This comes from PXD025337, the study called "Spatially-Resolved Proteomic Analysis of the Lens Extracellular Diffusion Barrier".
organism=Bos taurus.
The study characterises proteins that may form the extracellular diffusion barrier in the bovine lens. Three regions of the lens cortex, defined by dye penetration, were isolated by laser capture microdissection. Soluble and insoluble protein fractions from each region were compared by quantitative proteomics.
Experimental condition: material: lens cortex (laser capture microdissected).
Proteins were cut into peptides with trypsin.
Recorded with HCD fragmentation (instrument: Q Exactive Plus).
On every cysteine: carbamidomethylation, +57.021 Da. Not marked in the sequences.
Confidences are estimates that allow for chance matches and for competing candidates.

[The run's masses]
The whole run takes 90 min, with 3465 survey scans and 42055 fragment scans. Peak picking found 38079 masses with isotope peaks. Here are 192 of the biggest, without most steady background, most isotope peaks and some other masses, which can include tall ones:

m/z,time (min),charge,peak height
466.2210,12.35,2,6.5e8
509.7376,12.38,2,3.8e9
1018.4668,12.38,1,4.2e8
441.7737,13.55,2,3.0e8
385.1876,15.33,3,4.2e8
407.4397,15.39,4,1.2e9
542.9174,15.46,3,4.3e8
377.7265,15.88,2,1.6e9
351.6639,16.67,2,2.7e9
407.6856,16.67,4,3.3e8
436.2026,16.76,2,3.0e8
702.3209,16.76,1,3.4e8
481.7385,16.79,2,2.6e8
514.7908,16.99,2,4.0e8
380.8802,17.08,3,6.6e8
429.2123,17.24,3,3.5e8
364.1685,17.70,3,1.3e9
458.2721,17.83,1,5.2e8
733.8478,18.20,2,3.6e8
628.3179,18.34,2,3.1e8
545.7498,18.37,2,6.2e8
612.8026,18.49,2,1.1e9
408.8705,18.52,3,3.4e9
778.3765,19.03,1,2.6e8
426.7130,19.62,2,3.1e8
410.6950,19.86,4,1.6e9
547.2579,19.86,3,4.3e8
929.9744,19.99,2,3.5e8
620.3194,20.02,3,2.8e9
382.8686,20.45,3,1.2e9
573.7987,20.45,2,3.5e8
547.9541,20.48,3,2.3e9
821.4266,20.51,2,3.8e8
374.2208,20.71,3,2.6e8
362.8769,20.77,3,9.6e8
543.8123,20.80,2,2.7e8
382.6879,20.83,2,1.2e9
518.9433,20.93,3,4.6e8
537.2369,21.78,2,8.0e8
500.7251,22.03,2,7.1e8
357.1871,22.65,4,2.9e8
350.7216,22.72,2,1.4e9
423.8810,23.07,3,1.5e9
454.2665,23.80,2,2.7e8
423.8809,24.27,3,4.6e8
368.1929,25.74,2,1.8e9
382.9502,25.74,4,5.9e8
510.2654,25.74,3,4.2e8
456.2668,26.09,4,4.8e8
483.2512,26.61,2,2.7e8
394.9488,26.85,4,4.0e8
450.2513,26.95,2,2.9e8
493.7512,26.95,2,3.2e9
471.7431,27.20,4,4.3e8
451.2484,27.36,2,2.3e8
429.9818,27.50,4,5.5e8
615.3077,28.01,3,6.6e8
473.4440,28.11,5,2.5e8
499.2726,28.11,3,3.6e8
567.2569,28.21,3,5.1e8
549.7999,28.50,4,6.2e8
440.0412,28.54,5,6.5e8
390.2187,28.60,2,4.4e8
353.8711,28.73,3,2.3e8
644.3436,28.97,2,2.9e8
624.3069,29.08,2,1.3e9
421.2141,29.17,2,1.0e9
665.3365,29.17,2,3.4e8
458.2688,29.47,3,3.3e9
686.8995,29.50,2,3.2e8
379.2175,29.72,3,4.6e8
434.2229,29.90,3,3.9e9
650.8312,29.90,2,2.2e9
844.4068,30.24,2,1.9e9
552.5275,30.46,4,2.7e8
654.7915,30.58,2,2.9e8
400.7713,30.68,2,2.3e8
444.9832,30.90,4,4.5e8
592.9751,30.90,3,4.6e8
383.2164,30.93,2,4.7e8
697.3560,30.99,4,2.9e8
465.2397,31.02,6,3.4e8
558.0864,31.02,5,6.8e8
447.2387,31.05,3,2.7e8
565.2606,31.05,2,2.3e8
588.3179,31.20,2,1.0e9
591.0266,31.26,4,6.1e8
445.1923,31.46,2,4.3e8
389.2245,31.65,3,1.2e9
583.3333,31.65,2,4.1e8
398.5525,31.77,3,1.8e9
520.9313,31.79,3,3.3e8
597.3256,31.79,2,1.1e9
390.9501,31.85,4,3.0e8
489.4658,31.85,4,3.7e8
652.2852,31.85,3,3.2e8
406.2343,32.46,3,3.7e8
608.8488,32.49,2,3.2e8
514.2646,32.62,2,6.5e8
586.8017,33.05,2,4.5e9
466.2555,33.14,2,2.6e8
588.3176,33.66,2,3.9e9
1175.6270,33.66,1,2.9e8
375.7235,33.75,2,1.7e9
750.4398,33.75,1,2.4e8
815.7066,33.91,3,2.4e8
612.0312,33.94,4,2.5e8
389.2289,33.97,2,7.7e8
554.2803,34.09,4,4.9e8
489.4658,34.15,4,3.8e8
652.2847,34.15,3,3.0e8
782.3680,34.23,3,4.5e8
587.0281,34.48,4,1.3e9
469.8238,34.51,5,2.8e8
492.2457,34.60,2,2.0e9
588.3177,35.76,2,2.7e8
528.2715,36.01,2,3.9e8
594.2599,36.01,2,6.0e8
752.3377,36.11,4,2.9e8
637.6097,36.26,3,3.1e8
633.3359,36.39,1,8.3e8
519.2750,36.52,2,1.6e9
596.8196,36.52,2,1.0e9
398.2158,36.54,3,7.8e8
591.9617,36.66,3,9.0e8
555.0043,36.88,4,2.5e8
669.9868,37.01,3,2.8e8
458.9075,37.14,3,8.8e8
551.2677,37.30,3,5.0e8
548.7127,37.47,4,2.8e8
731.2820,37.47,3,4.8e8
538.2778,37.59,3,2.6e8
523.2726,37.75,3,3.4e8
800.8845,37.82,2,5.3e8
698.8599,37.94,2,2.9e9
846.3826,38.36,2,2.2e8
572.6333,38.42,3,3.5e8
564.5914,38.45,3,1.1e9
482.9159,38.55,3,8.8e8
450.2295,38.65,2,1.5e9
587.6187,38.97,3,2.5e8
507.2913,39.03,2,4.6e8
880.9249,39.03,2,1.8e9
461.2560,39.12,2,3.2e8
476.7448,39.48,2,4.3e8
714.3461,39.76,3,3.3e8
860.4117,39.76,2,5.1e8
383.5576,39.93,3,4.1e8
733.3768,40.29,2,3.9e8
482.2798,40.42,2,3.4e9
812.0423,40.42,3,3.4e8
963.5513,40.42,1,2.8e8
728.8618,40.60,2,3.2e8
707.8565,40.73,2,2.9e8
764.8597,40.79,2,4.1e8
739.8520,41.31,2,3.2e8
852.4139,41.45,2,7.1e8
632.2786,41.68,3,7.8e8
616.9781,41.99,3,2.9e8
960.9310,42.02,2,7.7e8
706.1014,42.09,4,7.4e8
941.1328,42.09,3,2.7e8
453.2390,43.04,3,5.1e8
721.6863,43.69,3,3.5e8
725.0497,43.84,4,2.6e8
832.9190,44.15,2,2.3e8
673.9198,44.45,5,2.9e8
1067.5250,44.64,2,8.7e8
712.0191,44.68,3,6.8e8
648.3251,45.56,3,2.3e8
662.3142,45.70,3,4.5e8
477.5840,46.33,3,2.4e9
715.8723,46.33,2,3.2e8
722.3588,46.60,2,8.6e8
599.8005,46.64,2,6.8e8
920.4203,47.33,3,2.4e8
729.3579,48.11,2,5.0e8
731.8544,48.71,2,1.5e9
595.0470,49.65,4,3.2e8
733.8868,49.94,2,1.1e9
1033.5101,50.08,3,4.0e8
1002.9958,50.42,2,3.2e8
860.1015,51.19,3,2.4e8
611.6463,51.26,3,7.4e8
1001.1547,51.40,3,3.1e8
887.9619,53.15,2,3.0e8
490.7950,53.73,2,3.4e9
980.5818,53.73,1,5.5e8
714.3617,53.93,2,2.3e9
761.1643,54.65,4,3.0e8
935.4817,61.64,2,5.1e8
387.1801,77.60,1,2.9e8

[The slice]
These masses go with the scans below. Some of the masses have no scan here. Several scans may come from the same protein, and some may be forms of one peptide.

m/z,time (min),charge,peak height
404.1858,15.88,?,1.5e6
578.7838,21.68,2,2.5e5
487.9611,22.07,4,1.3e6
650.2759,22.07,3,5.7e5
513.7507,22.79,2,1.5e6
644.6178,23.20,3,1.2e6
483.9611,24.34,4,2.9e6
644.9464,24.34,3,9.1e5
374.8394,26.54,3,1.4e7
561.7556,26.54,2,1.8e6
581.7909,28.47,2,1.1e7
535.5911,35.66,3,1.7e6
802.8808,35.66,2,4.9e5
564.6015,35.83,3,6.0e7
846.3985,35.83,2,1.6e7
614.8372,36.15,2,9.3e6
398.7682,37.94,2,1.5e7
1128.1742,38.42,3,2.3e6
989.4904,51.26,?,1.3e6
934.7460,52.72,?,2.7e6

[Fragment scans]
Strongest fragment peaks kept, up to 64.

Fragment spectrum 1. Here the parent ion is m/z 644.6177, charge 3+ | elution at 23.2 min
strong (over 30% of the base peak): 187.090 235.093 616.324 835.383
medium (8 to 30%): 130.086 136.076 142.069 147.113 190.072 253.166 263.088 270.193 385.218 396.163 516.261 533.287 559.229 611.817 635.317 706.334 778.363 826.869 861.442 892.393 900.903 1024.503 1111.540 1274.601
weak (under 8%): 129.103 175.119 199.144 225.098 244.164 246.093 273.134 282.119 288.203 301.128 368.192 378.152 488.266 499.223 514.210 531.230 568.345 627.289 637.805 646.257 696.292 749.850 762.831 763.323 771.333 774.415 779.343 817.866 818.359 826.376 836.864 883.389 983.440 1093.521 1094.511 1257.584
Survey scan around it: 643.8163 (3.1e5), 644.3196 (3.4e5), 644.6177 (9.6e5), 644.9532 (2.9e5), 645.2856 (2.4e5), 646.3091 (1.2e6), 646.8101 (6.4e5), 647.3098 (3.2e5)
Fragment assignments: 147.113 = y1 +K, 774.415 = y6, 861.442 = y7 +S, 1024.503 = y8 +Y, 1111.540 = y9 +S, 1274.601 = y10 +Y, 637.805 = y10++, 706.334 = y11++ +H, 749.850 = y12++ +S, 778.363 = y13++ +G, 835.383 = y14++ +N, 900.903 = y15++ +M, 263.088 = b2 +MM, 129.103 = y1-H2O, 130.086 = y1-NH3, 1093.521 = y9-H2O, 1094.511 = y9-NH3, 1257.584 = y10-NH3, 826.376 = y14-H2O++, 826.869 = y14-NH3++, 892.393 = y15-NH3++, 235.093 = a2, 282.119 = internal-GSH, 385.218 = internal-RVE, 396.163 = internal-NGSH, 136.076 = Y immonium
Top hit: MMNGSHYSYSENRVEK
Est. probability: 99%

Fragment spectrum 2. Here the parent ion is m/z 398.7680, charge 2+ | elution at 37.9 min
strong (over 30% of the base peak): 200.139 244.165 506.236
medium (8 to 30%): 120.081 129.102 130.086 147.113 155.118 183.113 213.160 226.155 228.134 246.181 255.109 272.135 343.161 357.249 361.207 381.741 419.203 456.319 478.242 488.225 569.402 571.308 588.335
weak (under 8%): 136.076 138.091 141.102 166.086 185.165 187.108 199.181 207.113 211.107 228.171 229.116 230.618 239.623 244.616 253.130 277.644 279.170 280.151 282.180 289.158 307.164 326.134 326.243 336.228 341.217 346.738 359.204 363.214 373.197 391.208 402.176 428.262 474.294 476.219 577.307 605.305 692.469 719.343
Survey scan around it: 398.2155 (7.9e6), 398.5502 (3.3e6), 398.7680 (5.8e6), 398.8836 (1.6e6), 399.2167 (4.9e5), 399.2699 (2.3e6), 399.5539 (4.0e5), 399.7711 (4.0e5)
Fragment assignments: 147.113 = y1 +K, 244.165 = y2 +P, 357.249 = y3 +I, 456.319 = y4 +V, 569.402 = y5 +I, 228.134 = b2 +NL, 341.217 = b3 +I, 129.102 = y1-H2O, 130.086 = y1-NH3, 226.155 = y2-H2O, 211.107 = b2-NH3, 200.139 = a2, 185.165 = internal-IV-CO, 213.160 = internal-IV, 326.243 = internal-LIV
Top hit: NLIVIPK
Est. probability: 85%
Probable second peptide in the scan: DRFSVNLDVK (3+, m/z 398.22): 246.181 = y2, 272.135 = b2, 361.207 = y3, 419.203 = b3, 474.294 = y4, 506.236 = b4, 588.335 = y5, 605.305 = b5, 719.343 = b6

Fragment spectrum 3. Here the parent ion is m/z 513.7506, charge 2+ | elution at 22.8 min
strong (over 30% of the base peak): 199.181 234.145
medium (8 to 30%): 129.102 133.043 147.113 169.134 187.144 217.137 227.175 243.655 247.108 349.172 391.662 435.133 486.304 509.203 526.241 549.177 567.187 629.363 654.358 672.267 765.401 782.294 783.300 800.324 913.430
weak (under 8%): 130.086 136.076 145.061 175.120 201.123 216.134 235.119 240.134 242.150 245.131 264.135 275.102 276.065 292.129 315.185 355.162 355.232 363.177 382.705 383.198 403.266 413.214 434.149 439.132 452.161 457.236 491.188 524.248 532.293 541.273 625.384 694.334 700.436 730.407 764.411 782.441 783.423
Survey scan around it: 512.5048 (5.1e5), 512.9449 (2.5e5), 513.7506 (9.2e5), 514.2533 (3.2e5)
Fragment assignments: 147.113 = y1 +K, 234.145 = y2 +S, 349.172 = y3 +N(deam), 509.203 = y4 +C, 672.267 = y5 +Y, 800.324 = y6 +Q, 227.175 = b2 +LI, 355.232 = b3 +Q, 129.102 = y1-H2O, 130.086 = y1-NH3, 216.134 = y2-H2O, 491.188 = y4-H2O, 783.300 = y6-NH3, 391.662 = y6-H2O++, 199.181 = a2, 242.150 = internal-IQ, 264.135 = internal-QY-CO, 276.065 = internal-CN(deam), 292.129 = internal-QY, 439.132 = internal-YCN(deam), 452.161 = internal-QYC, 567.187 = internal-QYCN(deam), 133.043 = C(cam) immonium, 136.076 = Y immonium
Top hit: LIQYCN(deam)SK
Est. probability: 99%

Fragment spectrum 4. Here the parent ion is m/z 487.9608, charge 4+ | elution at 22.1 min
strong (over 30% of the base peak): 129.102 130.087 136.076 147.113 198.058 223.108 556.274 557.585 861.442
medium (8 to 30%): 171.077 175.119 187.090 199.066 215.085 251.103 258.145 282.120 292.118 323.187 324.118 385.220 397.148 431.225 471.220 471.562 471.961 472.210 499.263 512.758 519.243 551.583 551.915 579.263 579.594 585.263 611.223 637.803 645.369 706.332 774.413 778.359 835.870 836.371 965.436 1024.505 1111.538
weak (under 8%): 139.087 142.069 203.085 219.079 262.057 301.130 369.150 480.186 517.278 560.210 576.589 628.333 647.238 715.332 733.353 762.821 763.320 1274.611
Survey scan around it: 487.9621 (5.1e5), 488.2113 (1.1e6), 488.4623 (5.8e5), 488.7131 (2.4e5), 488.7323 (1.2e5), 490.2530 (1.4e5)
Against scan 1, this peptide measures about 16.98 Da heavier. Recurring here: scan 1's y6, y7, y8, y9, y10, y10++, y11++ and y13++.
Fragment assignments: 147.113 = y1 +K, 645.369 = y5, 323.187 = y5++, 774.413 = y6 +E, 861.442 = y7 +S, 431.225 = y7++, 1024.505 = y8 +Y, 512.758 = y8++, 1111.538 = y9 +S, 556.274 = y9++, 1274.611 = y10 +Y, 637.803 = y10++, 706.332 = y11++ +H, 471.220 = y11+++, 778.359 = y13++ +GS, 519.243 = y13+++, 835.870 = y14++ +N(deam), 557.585 = y14+++, 129.102 = y1-H2O, 130.087 = y1-NH3, 258.145 = y2-H2O, 215.085 = b2-CH4SO, 611.223 = b6-CH4SO, 471.961 = parent-CH4SO++++, 223.108 = internal-YS-CO, 251.103 = internal-YS, 282.120 = internal-GSH, 301.130 = internal-HY, 385.220 = internal-RVE, 397.148 = internal-N(deam)GSH, 499.263 = internal-ENRV, 136.076 = Y immonium, 472.210 = parent-CH4SO++++ isotope, 836.371 = y14++ isotope
Top hit: MM(ox)N(deam)GSHYSYSENRVEK
Est. probability: 55%
Alternatives: M(ox)MN(deam)GSHYSYSENRVEK (prob. 40%)

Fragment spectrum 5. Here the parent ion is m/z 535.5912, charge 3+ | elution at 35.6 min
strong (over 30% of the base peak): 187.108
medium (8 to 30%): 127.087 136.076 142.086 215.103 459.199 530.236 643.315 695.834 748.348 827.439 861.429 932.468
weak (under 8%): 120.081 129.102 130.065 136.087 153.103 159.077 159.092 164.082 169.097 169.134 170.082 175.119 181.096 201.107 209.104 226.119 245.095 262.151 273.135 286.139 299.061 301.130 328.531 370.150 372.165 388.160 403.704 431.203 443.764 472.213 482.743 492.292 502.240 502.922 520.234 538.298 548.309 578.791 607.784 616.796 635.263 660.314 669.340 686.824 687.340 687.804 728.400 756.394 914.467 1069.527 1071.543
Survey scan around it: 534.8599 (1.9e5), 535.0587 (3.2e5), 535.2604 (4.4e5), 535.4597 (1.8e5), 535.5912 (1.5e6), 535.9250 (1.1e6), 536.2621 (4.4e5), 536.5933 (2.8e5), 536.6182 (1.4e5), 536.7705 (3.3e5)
Fragment assignments: 520.234 = y4, 635.263 = y5 +D, 748.348 = y6 +L, 861.429 = y7 +L, 932.468 = y8 +A, 1069.527 = y9 +H, 616.796 = y10++ +Y, 660.314 = y11++ +S, 695.834 = y12++ +A, 215.103 = b2 +DV, 286.139 = b3 +A, 686.824 = y12-H2O++, 187.108 = a2, 159.077 = internal-AS, 209.104 = internal-HA, 273.135 = internal-YH-CO, 301.130 = internal-YH, 370.150 = internal-SYH-H2O, 372.165 = internal-YHA, 388.160 = internal-SYH, 459.199 = internal-ASYH, 136.076 = Y immonium
Top hit: DVASYHALLDREES
Est. probability: 99%

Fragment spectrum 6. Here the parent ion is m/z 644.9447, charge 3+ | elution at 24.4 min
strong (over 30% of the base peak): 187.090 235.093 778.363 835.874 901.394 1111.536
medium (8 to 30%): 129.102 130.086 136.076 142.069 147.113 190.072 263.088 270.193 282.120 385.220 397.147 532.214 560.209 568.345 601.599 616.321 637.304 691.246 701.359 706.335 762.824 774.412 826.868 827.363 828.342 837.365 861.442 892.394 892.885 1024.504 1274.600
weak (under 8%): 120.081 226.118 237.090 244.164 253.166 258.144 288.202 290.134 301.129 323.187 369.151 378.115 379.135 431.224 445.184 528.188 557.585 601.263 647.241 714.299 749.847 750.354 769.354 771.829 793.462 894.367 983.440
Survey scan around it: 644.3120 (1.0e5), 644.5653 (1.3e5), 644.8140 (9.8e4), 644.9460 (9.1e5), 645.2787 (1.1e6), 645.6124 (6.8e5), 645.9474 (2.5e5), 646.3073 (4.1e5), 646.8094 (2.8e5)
Compared with scan 1, the neutral mass is about 0.98 Da heavier. Shared peaks include scan 1's y6, y7, y8, y9, y10, y11++, y12++ and y13++. Shifted by that mass, divided by the ion's charge: that scan's y14++ to 835.874, y15++ to 901.394.
Fragment assignments: 147.113 = y1 +K, 323.187 = y5++, 774.412 = y6 +E, 861.442 = y7 +S, 431.224 = y7++, 1024.504 = y8 +Y, 1111.536 = y9 +S, 1274.600 = y10 +Y, 706.335 = y11++ +H, 749.847 = y12++ +S, 778.363 = y13++ +G, 835.874 = y14++ +N(deam), 557.585 = y14+++, 901.394 = y15++ +M, 601.263 = y15+++, 263.088 = b2 +MM, 378.115 = b3 +N(deam), 129.102 = y1-H2O, 130.086 = y1-NH3, 258.144 = y2-H2O, 769.354 = y13-H2O++, 826.868 = y14-H2O++, 827.363 = y14-NH3++, 892.394 = y15-H2O++, 892.885 = y15-NH3++, 528.188 = b9-NH3++, 235.093 = a2, 282.120 = internal-GSH, 301.129 = internal-HY, 385.220 = internal-RVE, 397.147 = internal-N(deam)GSH, 445.184 = internal-GSHY, 136.076 = Y immonium, 601.599 = y15+++ isotope, 750.354 = y12++ isotope
Top hit: MMN(deam)GSHYSYSENRVEK
Est. probability: 99%

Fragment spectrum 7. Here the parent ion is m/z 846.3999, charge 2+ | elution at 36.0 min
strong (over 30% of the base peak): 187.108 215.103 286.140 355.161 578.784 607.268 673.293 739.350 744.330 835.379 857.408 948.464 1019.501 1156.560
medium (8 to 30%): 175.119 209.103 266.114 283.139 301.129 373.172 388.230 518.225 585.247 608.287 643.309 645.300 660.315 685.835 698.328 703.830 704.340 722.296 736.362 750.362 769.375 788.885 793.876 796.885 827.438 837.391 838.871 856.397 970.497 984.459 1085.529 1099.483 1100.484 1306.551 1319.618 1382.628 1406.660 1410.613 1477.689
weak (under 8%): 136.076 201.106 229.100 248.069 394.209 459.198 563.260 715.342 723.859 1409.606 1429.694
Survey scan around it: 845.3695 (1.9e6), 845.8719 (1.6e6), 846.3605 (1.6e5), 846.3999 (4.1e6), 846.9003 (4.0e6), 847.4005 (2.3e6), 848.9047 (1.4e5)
Compared with scan 5, this peptide measures about 87.03 Da heavier. The peaks in common include scan 5's b2 and b3. Moved by the same mass: scan 5's y4 to 607.268 (y5 here), y5 to 722.296 (y6 here), y6 to 835.379 (y7 here), y7 to 948.464 (y8 here), y8 to 1019.501 (y9 here).
Fragment assignments: 607.268 = y5, 722.296 = y6 +D, 835.379 = y7 +L, 948.464 = y8 +L, 1019.501 = y9 +A, 1156.560 = y10 +H, 578.784 = y10++, 1319.618 = y11 +Y, 660.315 = y11++, 1406.660 = y12 +S, 703.830 = y12++, 1477.689 = y13 +A, 739.350 = y13++, 788.885 = y14++ +V, 215.103 = b2 +DV, 286.140 = b3 +A, 373.172 = b4 +S, 673.293 = b6 +YH, 744.330 = b7 +A, 857.408 = b8 +L, 970.497 = b9 +L, 1085.529 = b10 +D, 685.835 = b12++ +RE, 750.362 = b13++ +E, 793.876 = b14++ +S, 355.161 = b4-H2O, 518.225 = b5-H2O, 187.108 = a2, 645.300 = a6, 837.391 = parent-H2O++, 209.103 = internal-HA, 301.129 = internal-YH, 459.198 = internal-ASYH, 136.076 = Y immonium
Top hit: DVASYHALLDREESS
Est. probability: 99%

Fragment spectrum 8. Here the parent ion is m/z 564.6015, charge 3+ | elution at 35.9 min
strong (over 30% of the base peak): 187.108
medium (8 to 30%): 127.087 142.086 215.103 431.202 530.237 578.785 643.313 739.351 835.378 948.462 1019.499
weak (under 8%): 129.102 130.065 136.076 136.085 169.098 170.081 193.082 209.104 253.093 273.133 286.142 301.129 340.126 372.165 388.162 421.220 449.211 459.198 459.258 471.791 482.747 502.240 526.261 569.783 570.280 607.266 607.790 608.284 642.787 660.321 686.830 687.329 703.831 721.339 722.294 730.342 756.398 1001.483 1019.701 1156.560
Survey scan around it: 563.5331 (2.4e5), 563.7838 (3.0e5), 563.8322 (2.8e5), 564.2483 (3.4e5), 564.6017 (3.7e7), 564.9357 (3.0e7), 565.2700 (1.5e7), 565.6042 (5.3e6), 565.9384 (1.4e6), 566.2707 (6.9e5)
The same neutral mass as scan 7, in a different charge state and at about the same time. Shared peaks include that scan's y7, y8, y9, y10, y10++, y11++, y12++ and y13++.
Fragment assignments: 193.082 = y2 +SS, 607.266 = y5 +REE, 722.294 = y6 +D, 835.378 = y7 +L, 948.462 = y8 +L, 1019.499 = y9 +A, 1156.560 = y10 +H, 578.785 = y10++, 660.321 = y11++ +Y, 703.831 = y12++ +S, 739.351 = y13++ +A, 526.261 = y14+++ +V, 215.103 = b2 +DV, 286.142 = b3 +A, 1001.483 = y9-H2O, 569.783 = y10-H2O++, 730.342 = y13-H2O++, 187.108 = a2, 209.104 = internal-HA, 273.133 = internal-YH-CO, 301.129 = internal-YH, 372.165 = internal-YHA, 388.162 = internal-SYH, 459.198 = internal-ASYH, 136.076 = Y immonium, 570.280 = y10-H2O++ isotope
Top hit: DVASYHALLDREESS
Est. probability: 99%

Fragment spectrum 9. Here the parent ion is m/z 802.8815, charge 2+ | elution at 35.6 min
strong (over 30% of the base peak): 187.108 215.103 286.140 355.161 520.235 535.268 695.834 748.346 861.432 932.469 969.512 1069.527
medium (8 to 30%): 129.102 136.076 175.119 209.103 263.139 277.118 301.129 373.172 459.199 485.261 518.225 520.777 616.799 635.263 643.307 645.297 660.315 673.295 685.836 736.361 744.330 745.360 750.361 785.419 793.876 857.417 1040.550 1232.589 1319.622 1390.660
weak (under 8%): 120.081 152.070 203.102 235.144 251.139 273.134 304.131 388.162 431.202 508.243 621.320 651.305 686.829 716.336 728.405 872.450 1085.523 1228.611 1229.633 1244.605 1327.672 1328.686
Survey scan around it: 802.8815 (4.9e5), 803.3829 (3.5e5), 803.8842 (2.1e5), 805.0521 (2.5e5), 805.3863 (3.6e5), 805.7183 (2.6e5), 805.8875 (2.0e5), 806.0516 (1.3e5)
The same neutral mass as scan 5, in a different charge state and at about the same time. The peaks in common include that scan's y5, y6, y7, y8, y9, y10++, y11++ and y12++.
Fragment assignments: 520.235 = y4, 635.263 = y5 +D, 748.346 = y6 +L, 861.432 = y7 +L, 932.469 = y8 +A, 1069.527 = y9 +H, 535.268 = y9++, 1232.589 = y10 +Y, 616.799 = y10++, 1319.622 = y11 +S, 660.315 = y11++, 1390.660 = y12 +A, 695.834 = y12++, 215.103 = b2 +DV, 286.140 = b3 +A, 373.172 = b4 +S, 673.295 = b6 +YH, 744.330 = b7 +A, 857.417 = b8 +L, 1085.523 = b10 +LD, 621.320 = b11++ +R, 685.836 = b12++ +E, 750.361 = b13++ +E, 651.305 = y11-H2O++, 686.829 = y12-H2O++, 736.361 = y13-H2O++, 355.161 = b4-H2O, 518.225 = b5-H2O, 187.108 = a2, 645.297 = a6, 716.336 = a7, 793.876 = parent-H2O++, 209.103 = internal-HA, 273.134 = internal-YH-CO, 301.129 = internal-YH, 388.162 = internal-SYH, 459.199 = internal-ASYH, 136.076 = Y immonium
Top hit: DVASYHALLDREES
Est. probability: 99%

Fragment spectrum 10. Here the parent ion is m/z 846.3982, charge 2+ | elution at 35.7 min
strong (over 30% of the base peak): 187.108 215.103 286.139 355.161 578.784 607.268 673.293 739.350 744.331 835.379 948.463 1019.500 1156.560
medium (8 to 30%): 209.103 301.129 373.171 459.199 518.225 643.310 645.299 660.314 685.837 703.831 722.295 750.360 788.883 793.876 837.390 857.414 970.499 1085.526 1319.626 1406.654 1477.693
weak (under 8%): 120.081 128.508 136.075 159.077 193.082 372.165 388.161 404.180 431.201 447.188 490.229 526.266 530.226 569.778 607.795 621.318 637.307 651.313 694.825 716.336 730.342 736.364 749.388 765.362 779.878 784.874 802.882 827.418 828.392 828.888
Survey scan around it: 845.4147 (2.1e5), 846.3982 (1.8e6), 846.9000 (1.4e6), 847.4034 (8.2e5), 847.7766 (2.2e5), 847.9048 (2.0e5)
The same neutral mass as scan 8, in a different charge state and at about the same time. The peaks in common include that scan's y7, y8, y9, y10, y10++, y11++, y12++ and y13++.
Fragment assignments: 193.082 = y2 +SS, 607.268 = y5 +REE, 722.295 = y6 +D, 835.379 = y7 +L, 948.463 = y8 +L, 1019.500 = y9 +A, 1156.560 = y10 +H, 578.784 = y10++, 1319.626 = y11 +Y, 660.314 = y11++, 1406.654 = y12 +S, 703.831 = y12++, 1477.693 = y13 +A, 739.350 = y13++, 788.883 = y14++ +V, 215.103 = b2 +DV, 286.139 = b3 +A, 373.171 = b4 +S, 673.293 = b6 +YH, 744.331 = b7 +A, 857.414 = b8 +L, 970.499 = b9 +L, 1085.526 = b10 +D, 621.318 = b11++ +R, 685.837 = b12++ +E, 750.360 = b13++ +E, 793.876 = b14++ +S, 569.778 = y10-H2O++, 651.313 = y11-H2O++, 694.825 = y12-H2O++, 730.342 = y13-H2O++, 779.878 = y14-H2O++, 355.161 = b4-H2O, 518.225 = b5-H2O, 784.874 = b14-H2O++, 187.108 = a2, 645.299 = a6, 716.336 = a7, 837.390 = parent-H2O++, 159.077 = internal-AS, 209.103 = internal-HA, 301.129 = internal-YH, 372.165 = internal-YHA, 388.161 = internal-SYH, 459.199 = internal-ASYH, 136.075 = Y immonium
Top hit: DVASYHALLDREESS
Est. probability: 99%

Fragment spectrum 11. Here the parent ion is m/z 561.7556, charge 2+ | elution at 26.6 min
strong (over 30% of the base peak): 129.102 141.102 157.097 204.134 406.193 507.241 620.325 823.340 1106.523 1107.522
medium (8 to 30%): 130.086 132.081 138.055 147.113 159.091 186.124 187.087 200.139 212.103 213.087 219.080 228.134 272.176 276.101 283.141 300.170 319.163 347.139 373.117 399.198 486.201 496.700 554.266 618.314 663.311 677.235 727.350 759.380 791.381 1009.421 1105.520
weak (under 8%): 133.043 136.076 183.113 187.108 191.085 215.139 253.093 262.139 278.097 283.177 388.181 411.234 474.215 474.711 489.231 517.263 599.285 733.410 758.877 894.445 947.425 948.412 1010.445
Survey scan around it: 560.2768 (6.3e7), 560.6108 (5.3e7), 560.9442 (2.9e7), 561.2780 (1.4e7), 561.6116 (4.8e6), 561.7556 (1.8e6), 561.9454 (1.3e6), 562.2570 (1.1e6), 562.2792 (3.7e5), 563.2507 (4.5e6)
Fragment assignments: 147.113 = y1 +K, 262.139 = y2 +D, 399.198 = y3 +H, 663.311 = y5 +TY, 823.340 = y6 +C, 1009.421 = y7 +W, 300.170 = b2 +LW, 129.102 = y1-H2O, 130.086 = y1-NH3, 496.700 = y7-NH3++, 272.176 = a2, 133.043 = C(cam) immonium, 136.076 = Y immonium, 159.091 = W immonium
Top hit: LWCTYHDK
Est. probability: 99%

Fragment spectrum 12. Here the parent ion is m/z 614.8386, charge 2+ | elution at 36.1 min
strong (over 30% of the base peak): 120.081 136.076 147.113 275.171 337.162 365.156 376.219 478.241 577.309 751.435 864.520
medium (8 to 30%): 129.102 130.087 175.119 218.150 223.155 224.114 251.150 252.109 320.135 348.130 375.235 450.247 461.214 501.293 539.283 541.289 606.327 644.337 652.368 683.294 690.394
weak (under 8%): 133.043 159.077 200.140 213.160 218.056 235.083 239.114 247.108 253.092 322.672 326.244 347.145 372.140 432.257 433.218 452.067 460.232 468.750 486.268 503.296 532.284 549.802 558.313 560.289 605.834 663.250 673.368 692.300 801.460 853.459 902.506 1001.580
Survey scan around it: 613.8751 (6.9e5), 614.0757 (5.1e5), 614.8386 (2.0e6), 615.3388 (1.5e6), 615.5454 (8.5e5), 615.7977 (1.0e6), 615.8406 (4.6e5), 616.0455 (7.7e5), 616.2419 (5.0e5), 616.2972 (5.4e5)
Fragment assignments: 147.113 = y1 +K, 218.150 = y2 +A, 275.171 = y3 +G, 376.219 = y4 +T, 539.283 = y5 +Y, 652.368 = y6 +L, 751.435 = y7 +V, 864.520 = y8 +I, 1001.580 = y9 +H, 501.293 = y9++, 558.313 = y10++ +N, 365.156 = b3 +(ac)-ANH, 478.241 = b4 +I, 577.309 = b5 +V, 690.394 = b6 +L, 853.459 = b7 +Y, 129.102 = y1-H2O, 130.087 = y1-NH3, 200.140 = y2-H2O, 549.802 = y10-NH3++, 347.145 = b3-H2O, 348.130 = b3-NH3, 460.232 = b4-H2O, 461.214 = b4-NH3, 560.289 = b5-NH3, 673.368 = b6-NH3, 468.750 = b8-H2O++, 337.162 = a3, 450.247 = a4, 605.834 = parent-H2O++, 606.327 = parent-NH3++, 159.077 = internal-TG, 213.160 = internal-IV, 223.155 = internal-HI-CO, 224.114 = internal-NH-CO, 251.150 = internal-HI, 252.109 = internal-NH, 326.244 = internal-IVL, 136.076 = Y immonium
Top hit: (ac)-ANHIVLYTGAK
Est. probability: 99%

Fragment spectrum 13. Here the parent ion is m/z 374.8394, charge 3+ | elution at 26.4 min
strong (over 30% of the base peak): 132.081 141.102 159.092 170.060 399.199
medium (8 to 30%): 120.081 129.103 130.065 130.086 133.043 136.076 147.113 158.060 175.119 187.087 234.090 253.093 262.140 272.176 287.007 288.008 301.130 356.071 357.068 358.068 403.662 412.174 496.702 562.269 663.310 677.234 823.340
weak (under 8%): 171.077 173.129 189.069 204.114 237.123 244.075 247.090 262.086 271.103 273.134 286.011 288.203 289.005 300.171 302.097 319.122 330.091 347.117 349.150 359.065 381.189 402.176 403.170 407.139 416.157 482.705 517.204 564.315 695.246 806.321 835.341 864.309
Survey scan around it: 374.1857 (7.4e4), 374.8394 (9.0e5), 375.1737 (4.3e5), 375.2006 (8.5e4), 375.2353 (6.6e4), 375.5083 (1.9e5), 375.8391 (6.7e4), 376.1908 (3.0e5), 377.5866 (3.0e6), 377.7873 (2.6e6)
Same neutral mass as scan 11, at another charge and at about the same time. Shared peaks include scan 11's b2, y1, y2, y3, y5 and y6.
Fragment assignments: 147.113 = y1 +K, 262.140 = y2 +D, 399.199 = y3 +H, 663.310 = y5 +TY, 823.340 = y6 +C, 412.174 = y6++, 300.171 = b2 +LW, 129.103 = y1-H2O, 130.086 = y1-NH3, 381.189 = y3-H2O, 806.321 = y6-NH3, 403.170 = y6-H2O++, 403.662 = y6-NH3++, 496.702 = y7-NH3++, 272.176 = a2, 234.090 = internal-CT-CO, 244.075 = internal-CT-H2O, 253.093 = internal-HD, 262.086 = internal-CT, 273.134 = internal-YH-CO, 301.130 = internal-YH, 319.122 = internal-WC-CO, 347.117 = internal-WC, 402.176 = internal-TYH, 416.157 = internal-YHD, 517.204 = internal-TYHD, 133.043 = C(cam) immonium, 136.076 = Y immonium, 159.092 = W immonium
Top hit: LWCTYHDK
Est. probability: 99%

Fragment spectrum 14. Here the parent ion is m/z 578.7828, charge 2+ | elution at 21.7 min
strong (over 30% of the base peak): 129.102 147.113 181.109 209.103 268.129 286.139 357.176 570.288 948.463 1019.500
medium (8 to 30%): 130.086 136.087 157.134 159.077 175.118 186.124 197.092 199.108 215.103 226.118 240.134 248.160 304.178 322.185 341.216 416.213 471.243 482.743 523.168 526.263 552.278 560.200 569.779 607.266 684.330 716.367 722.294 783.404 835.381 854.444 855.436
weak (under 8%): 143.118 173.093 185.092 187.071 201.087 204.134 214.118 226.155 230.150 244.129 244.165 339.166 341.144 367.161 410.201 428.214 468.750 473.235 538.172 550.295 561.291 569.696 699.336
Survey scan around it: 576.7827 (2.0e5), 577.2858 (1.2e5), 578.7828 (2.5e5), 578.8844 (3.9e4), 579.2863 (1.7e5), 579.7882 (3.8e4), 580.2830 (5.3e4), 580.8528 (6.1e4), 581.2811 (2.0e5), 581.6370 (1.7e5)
Compared with scan 10, this peptide measures about 535.23 Da lighter. Shared peaks include scan 10's y5, y6, y7, y8 and y9. Shifted by that mass, divided by the ion's charge: scan 10's b7 to 209.103 (b2 here), b8 to 322.185 (b3 here), b10 to 550.295 (b5 here), b13++ to 482.743 (b8++ here), b14++ to 526.263 (b9++ here).
Fragment assignments: 607.266 = y5, 722.294 = y6 +D, 835.381 = y7 +L, 948.463 = y8 +L, 1019.500 = y9 +A, 209.103 = b2 +HA, 322.185 = b3 +L, 550.295 = b5 +LD, 482.743 = b8++ +REE, 526.263 = b9++ +S, 304.178 = b3-H2O, 181.109 = a2, 569.779 = parent-H2O++
Top hit: HALLDREESS
Est. probability: 99%

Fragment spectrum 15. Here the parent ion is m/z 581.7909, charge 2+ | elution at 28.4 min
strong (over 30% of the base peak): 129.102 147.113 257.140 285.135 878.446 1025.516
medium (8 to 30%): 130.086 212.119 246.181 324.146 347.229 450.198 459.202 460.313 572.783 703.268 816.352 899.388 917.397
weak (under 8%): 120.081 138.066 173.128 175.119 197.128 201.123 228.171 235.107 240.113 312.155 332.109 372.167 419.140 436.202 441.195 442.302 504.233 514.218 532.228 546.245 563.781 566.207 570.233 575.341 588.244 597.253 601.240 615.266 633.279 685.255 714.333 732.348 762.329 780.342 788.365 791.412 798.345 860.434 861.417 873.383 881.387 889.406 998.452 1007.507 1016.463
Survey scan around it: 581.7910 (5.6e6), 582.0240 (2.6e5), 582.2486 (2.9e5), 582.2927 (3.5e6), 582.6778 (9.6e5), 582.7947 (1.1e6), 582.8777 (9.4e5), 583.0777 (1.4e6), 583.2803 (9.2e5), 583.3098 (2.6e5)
Fragment assignments: 147.113 = y1 +K, 246.181 = y2 +V, 347.229 = y3 +T, 460.313 = y4 +L, 575.341 = y5 +D, 791.412 = y7 +SE, 878.446 = y8 +S, 1025.516 = y9 +F, 285.135 = b2 +HF, 372.167 = b3 +S, 459.202 = b4 +S, 588.244 = b5 +E, 703.268 = b6 +D, 816.352 = b7 +L, 917.397 = b8 +T, 1016.463 = b9 +V, 129.102 = y1-H2O, 130.086 = y1-NH3, 228.171 = y2-H2O, 442.302 = y4-H2O, 860.434 = y8-H2O, 861.417 = y8-NH3, 1007.507 = y9-H2O, 570.233 = b5-H2O, 685.255 = b6-H2O, 798.345 = b7-H2O, 899.388 = b8-H2O, 450.198 = b8-H2O++, 998.452 = b9-H2O, 257.140 = a2, 889.406 = a8, 572.783 = parent-H2O++, 173.128 = internal-TV-CO, 201.123 = internal-TV, 235.107 = internal-FS, 332.109 = internal-SED, 419.140 = internal-SSED, 120.081 = F immonium
Top hit: HFSSEDLTVK
Est. probability: 75%

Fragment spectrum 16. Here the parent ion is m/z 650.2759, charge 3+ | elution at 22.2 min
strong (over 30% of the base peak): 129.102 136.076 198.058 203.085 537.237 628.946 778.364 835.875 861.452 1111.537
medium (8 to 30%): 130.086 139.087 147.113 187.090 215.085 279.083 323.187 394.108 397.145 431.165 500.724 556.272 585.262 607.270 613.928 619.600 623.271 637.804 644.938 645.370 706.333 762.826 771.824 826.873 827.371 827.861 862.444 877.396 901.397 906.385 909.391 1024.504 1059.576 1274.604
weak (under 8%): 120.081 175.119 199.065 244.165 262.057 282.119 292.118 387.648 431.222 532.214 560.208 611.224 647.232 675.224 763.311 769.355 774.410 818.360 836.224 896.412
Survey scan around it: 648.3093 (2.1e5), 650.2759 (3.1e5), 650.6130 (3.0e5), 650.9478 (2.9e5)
Relative to scan 6, the neutral mass is about 15.99 Da heavier. Shared peaks include that scan's y6, y7++, y8, y9, y10, y11++, y13++ and y14++. Shifted by that mass, divided by the ion's charge: that scan's b2 to 279.083, b3 to 394.108, y15++ to 909.391.
Fragment assignments: 147.113 = y1 +K, 645.370 = y5, 323.187 = y5++, 774.410 = y6 +E, 431.222 = y7++ +S, 1024.504 = y8 +Y, 1111.537 = y9 +S, 556.272 = y9++, 1274.604 = y10 +Y, 637.804 = y10++, 706.333 = y11++ +H, 778.364 = y13++ +GS, 835.875 = y14++ +N(deam), 909.391 = y15++ +M(ox), 279.083 = b2 +MM(ox), 394.108 = b3 +N(deam), 675.224 = b6 +GSH, 129.102 = y1-H2O, 130.086 = y1-NH3, 769.355 = y13-H2O++, 826.873 = y14-H2O++, 877.396 = y15-CH4SO++, 215.085 = b2-CH4SO, 611.224 = b6-CH4SO, 628.946 = parent-CH4SO+++, 282.119 = internal-GSH, 397.145 = internal-N(deam)GSH, 136.076 = Y immonium, 827.371 = y14-H2O++ isotope
Top hit: MM(ox)N(deam)GSHYSYSENRVEK
Est. probability: 80%
Alternatives: M(ox)MN(deam)GSHYSYSENRVEK (prob. 20%)

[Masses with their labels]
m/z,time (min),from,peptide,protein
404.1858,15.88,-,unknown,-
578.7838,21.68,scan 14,HALLDREESS,BFSP2
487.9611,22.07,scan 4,MM(ox)N(deam)GSHYSYSENRVEK (site uncertain),PARK7
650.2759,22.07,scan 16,MM(ox)N(deam)GSHYSYSENRVEK (site uncertain),PARK7
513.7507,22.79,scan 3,LIQYCN(deam)SK,AKR1B1
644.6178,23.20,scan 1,MMNGSHYSYSENRVEK,PARK7
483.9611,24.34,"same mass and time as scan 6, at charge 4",MMN(deam)GSHYSYSENRVEK,PARK7
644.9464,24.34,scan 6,MMN(deam)GSHYSYSENRVEK,PARK7
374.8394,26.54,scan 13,LWCTYHDK,AKR1B1
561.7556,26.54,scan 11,LWCTYHDK,AKR1B1
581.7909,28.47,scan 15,HFSSEDLTVK (uncertain),-
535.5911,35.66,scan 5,DVASYHALLDREES,BFSP2
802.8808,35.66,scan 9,DVASYHALLDREES,BFSP2
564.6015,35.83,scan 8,DVASYHALLDREESS,BFSP2
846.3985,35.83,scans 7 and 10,DVASYHALLDREESS,BFSP2
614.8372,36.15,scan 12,(ac)-ANHIVLYTGAK,a variant or close relative of AKR1B1
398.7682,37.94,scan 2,NLIVIPK,AKR1B1
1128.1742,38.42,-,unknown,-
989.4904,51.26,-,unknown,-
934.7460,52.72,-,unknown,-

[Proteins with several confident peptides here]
- Scans 2, 3, 11, 12 and 13: 4 peptides of Aldo-keto reductase family 1 member B1 (AKR1B1, P16116) or of its close relatives.
- Scans 5, 7, 8, 9, 10 and 14: 3 peptides of Phakinin (BFSP2, Q28177). These scans cover residues 401-415 of its 415 residues.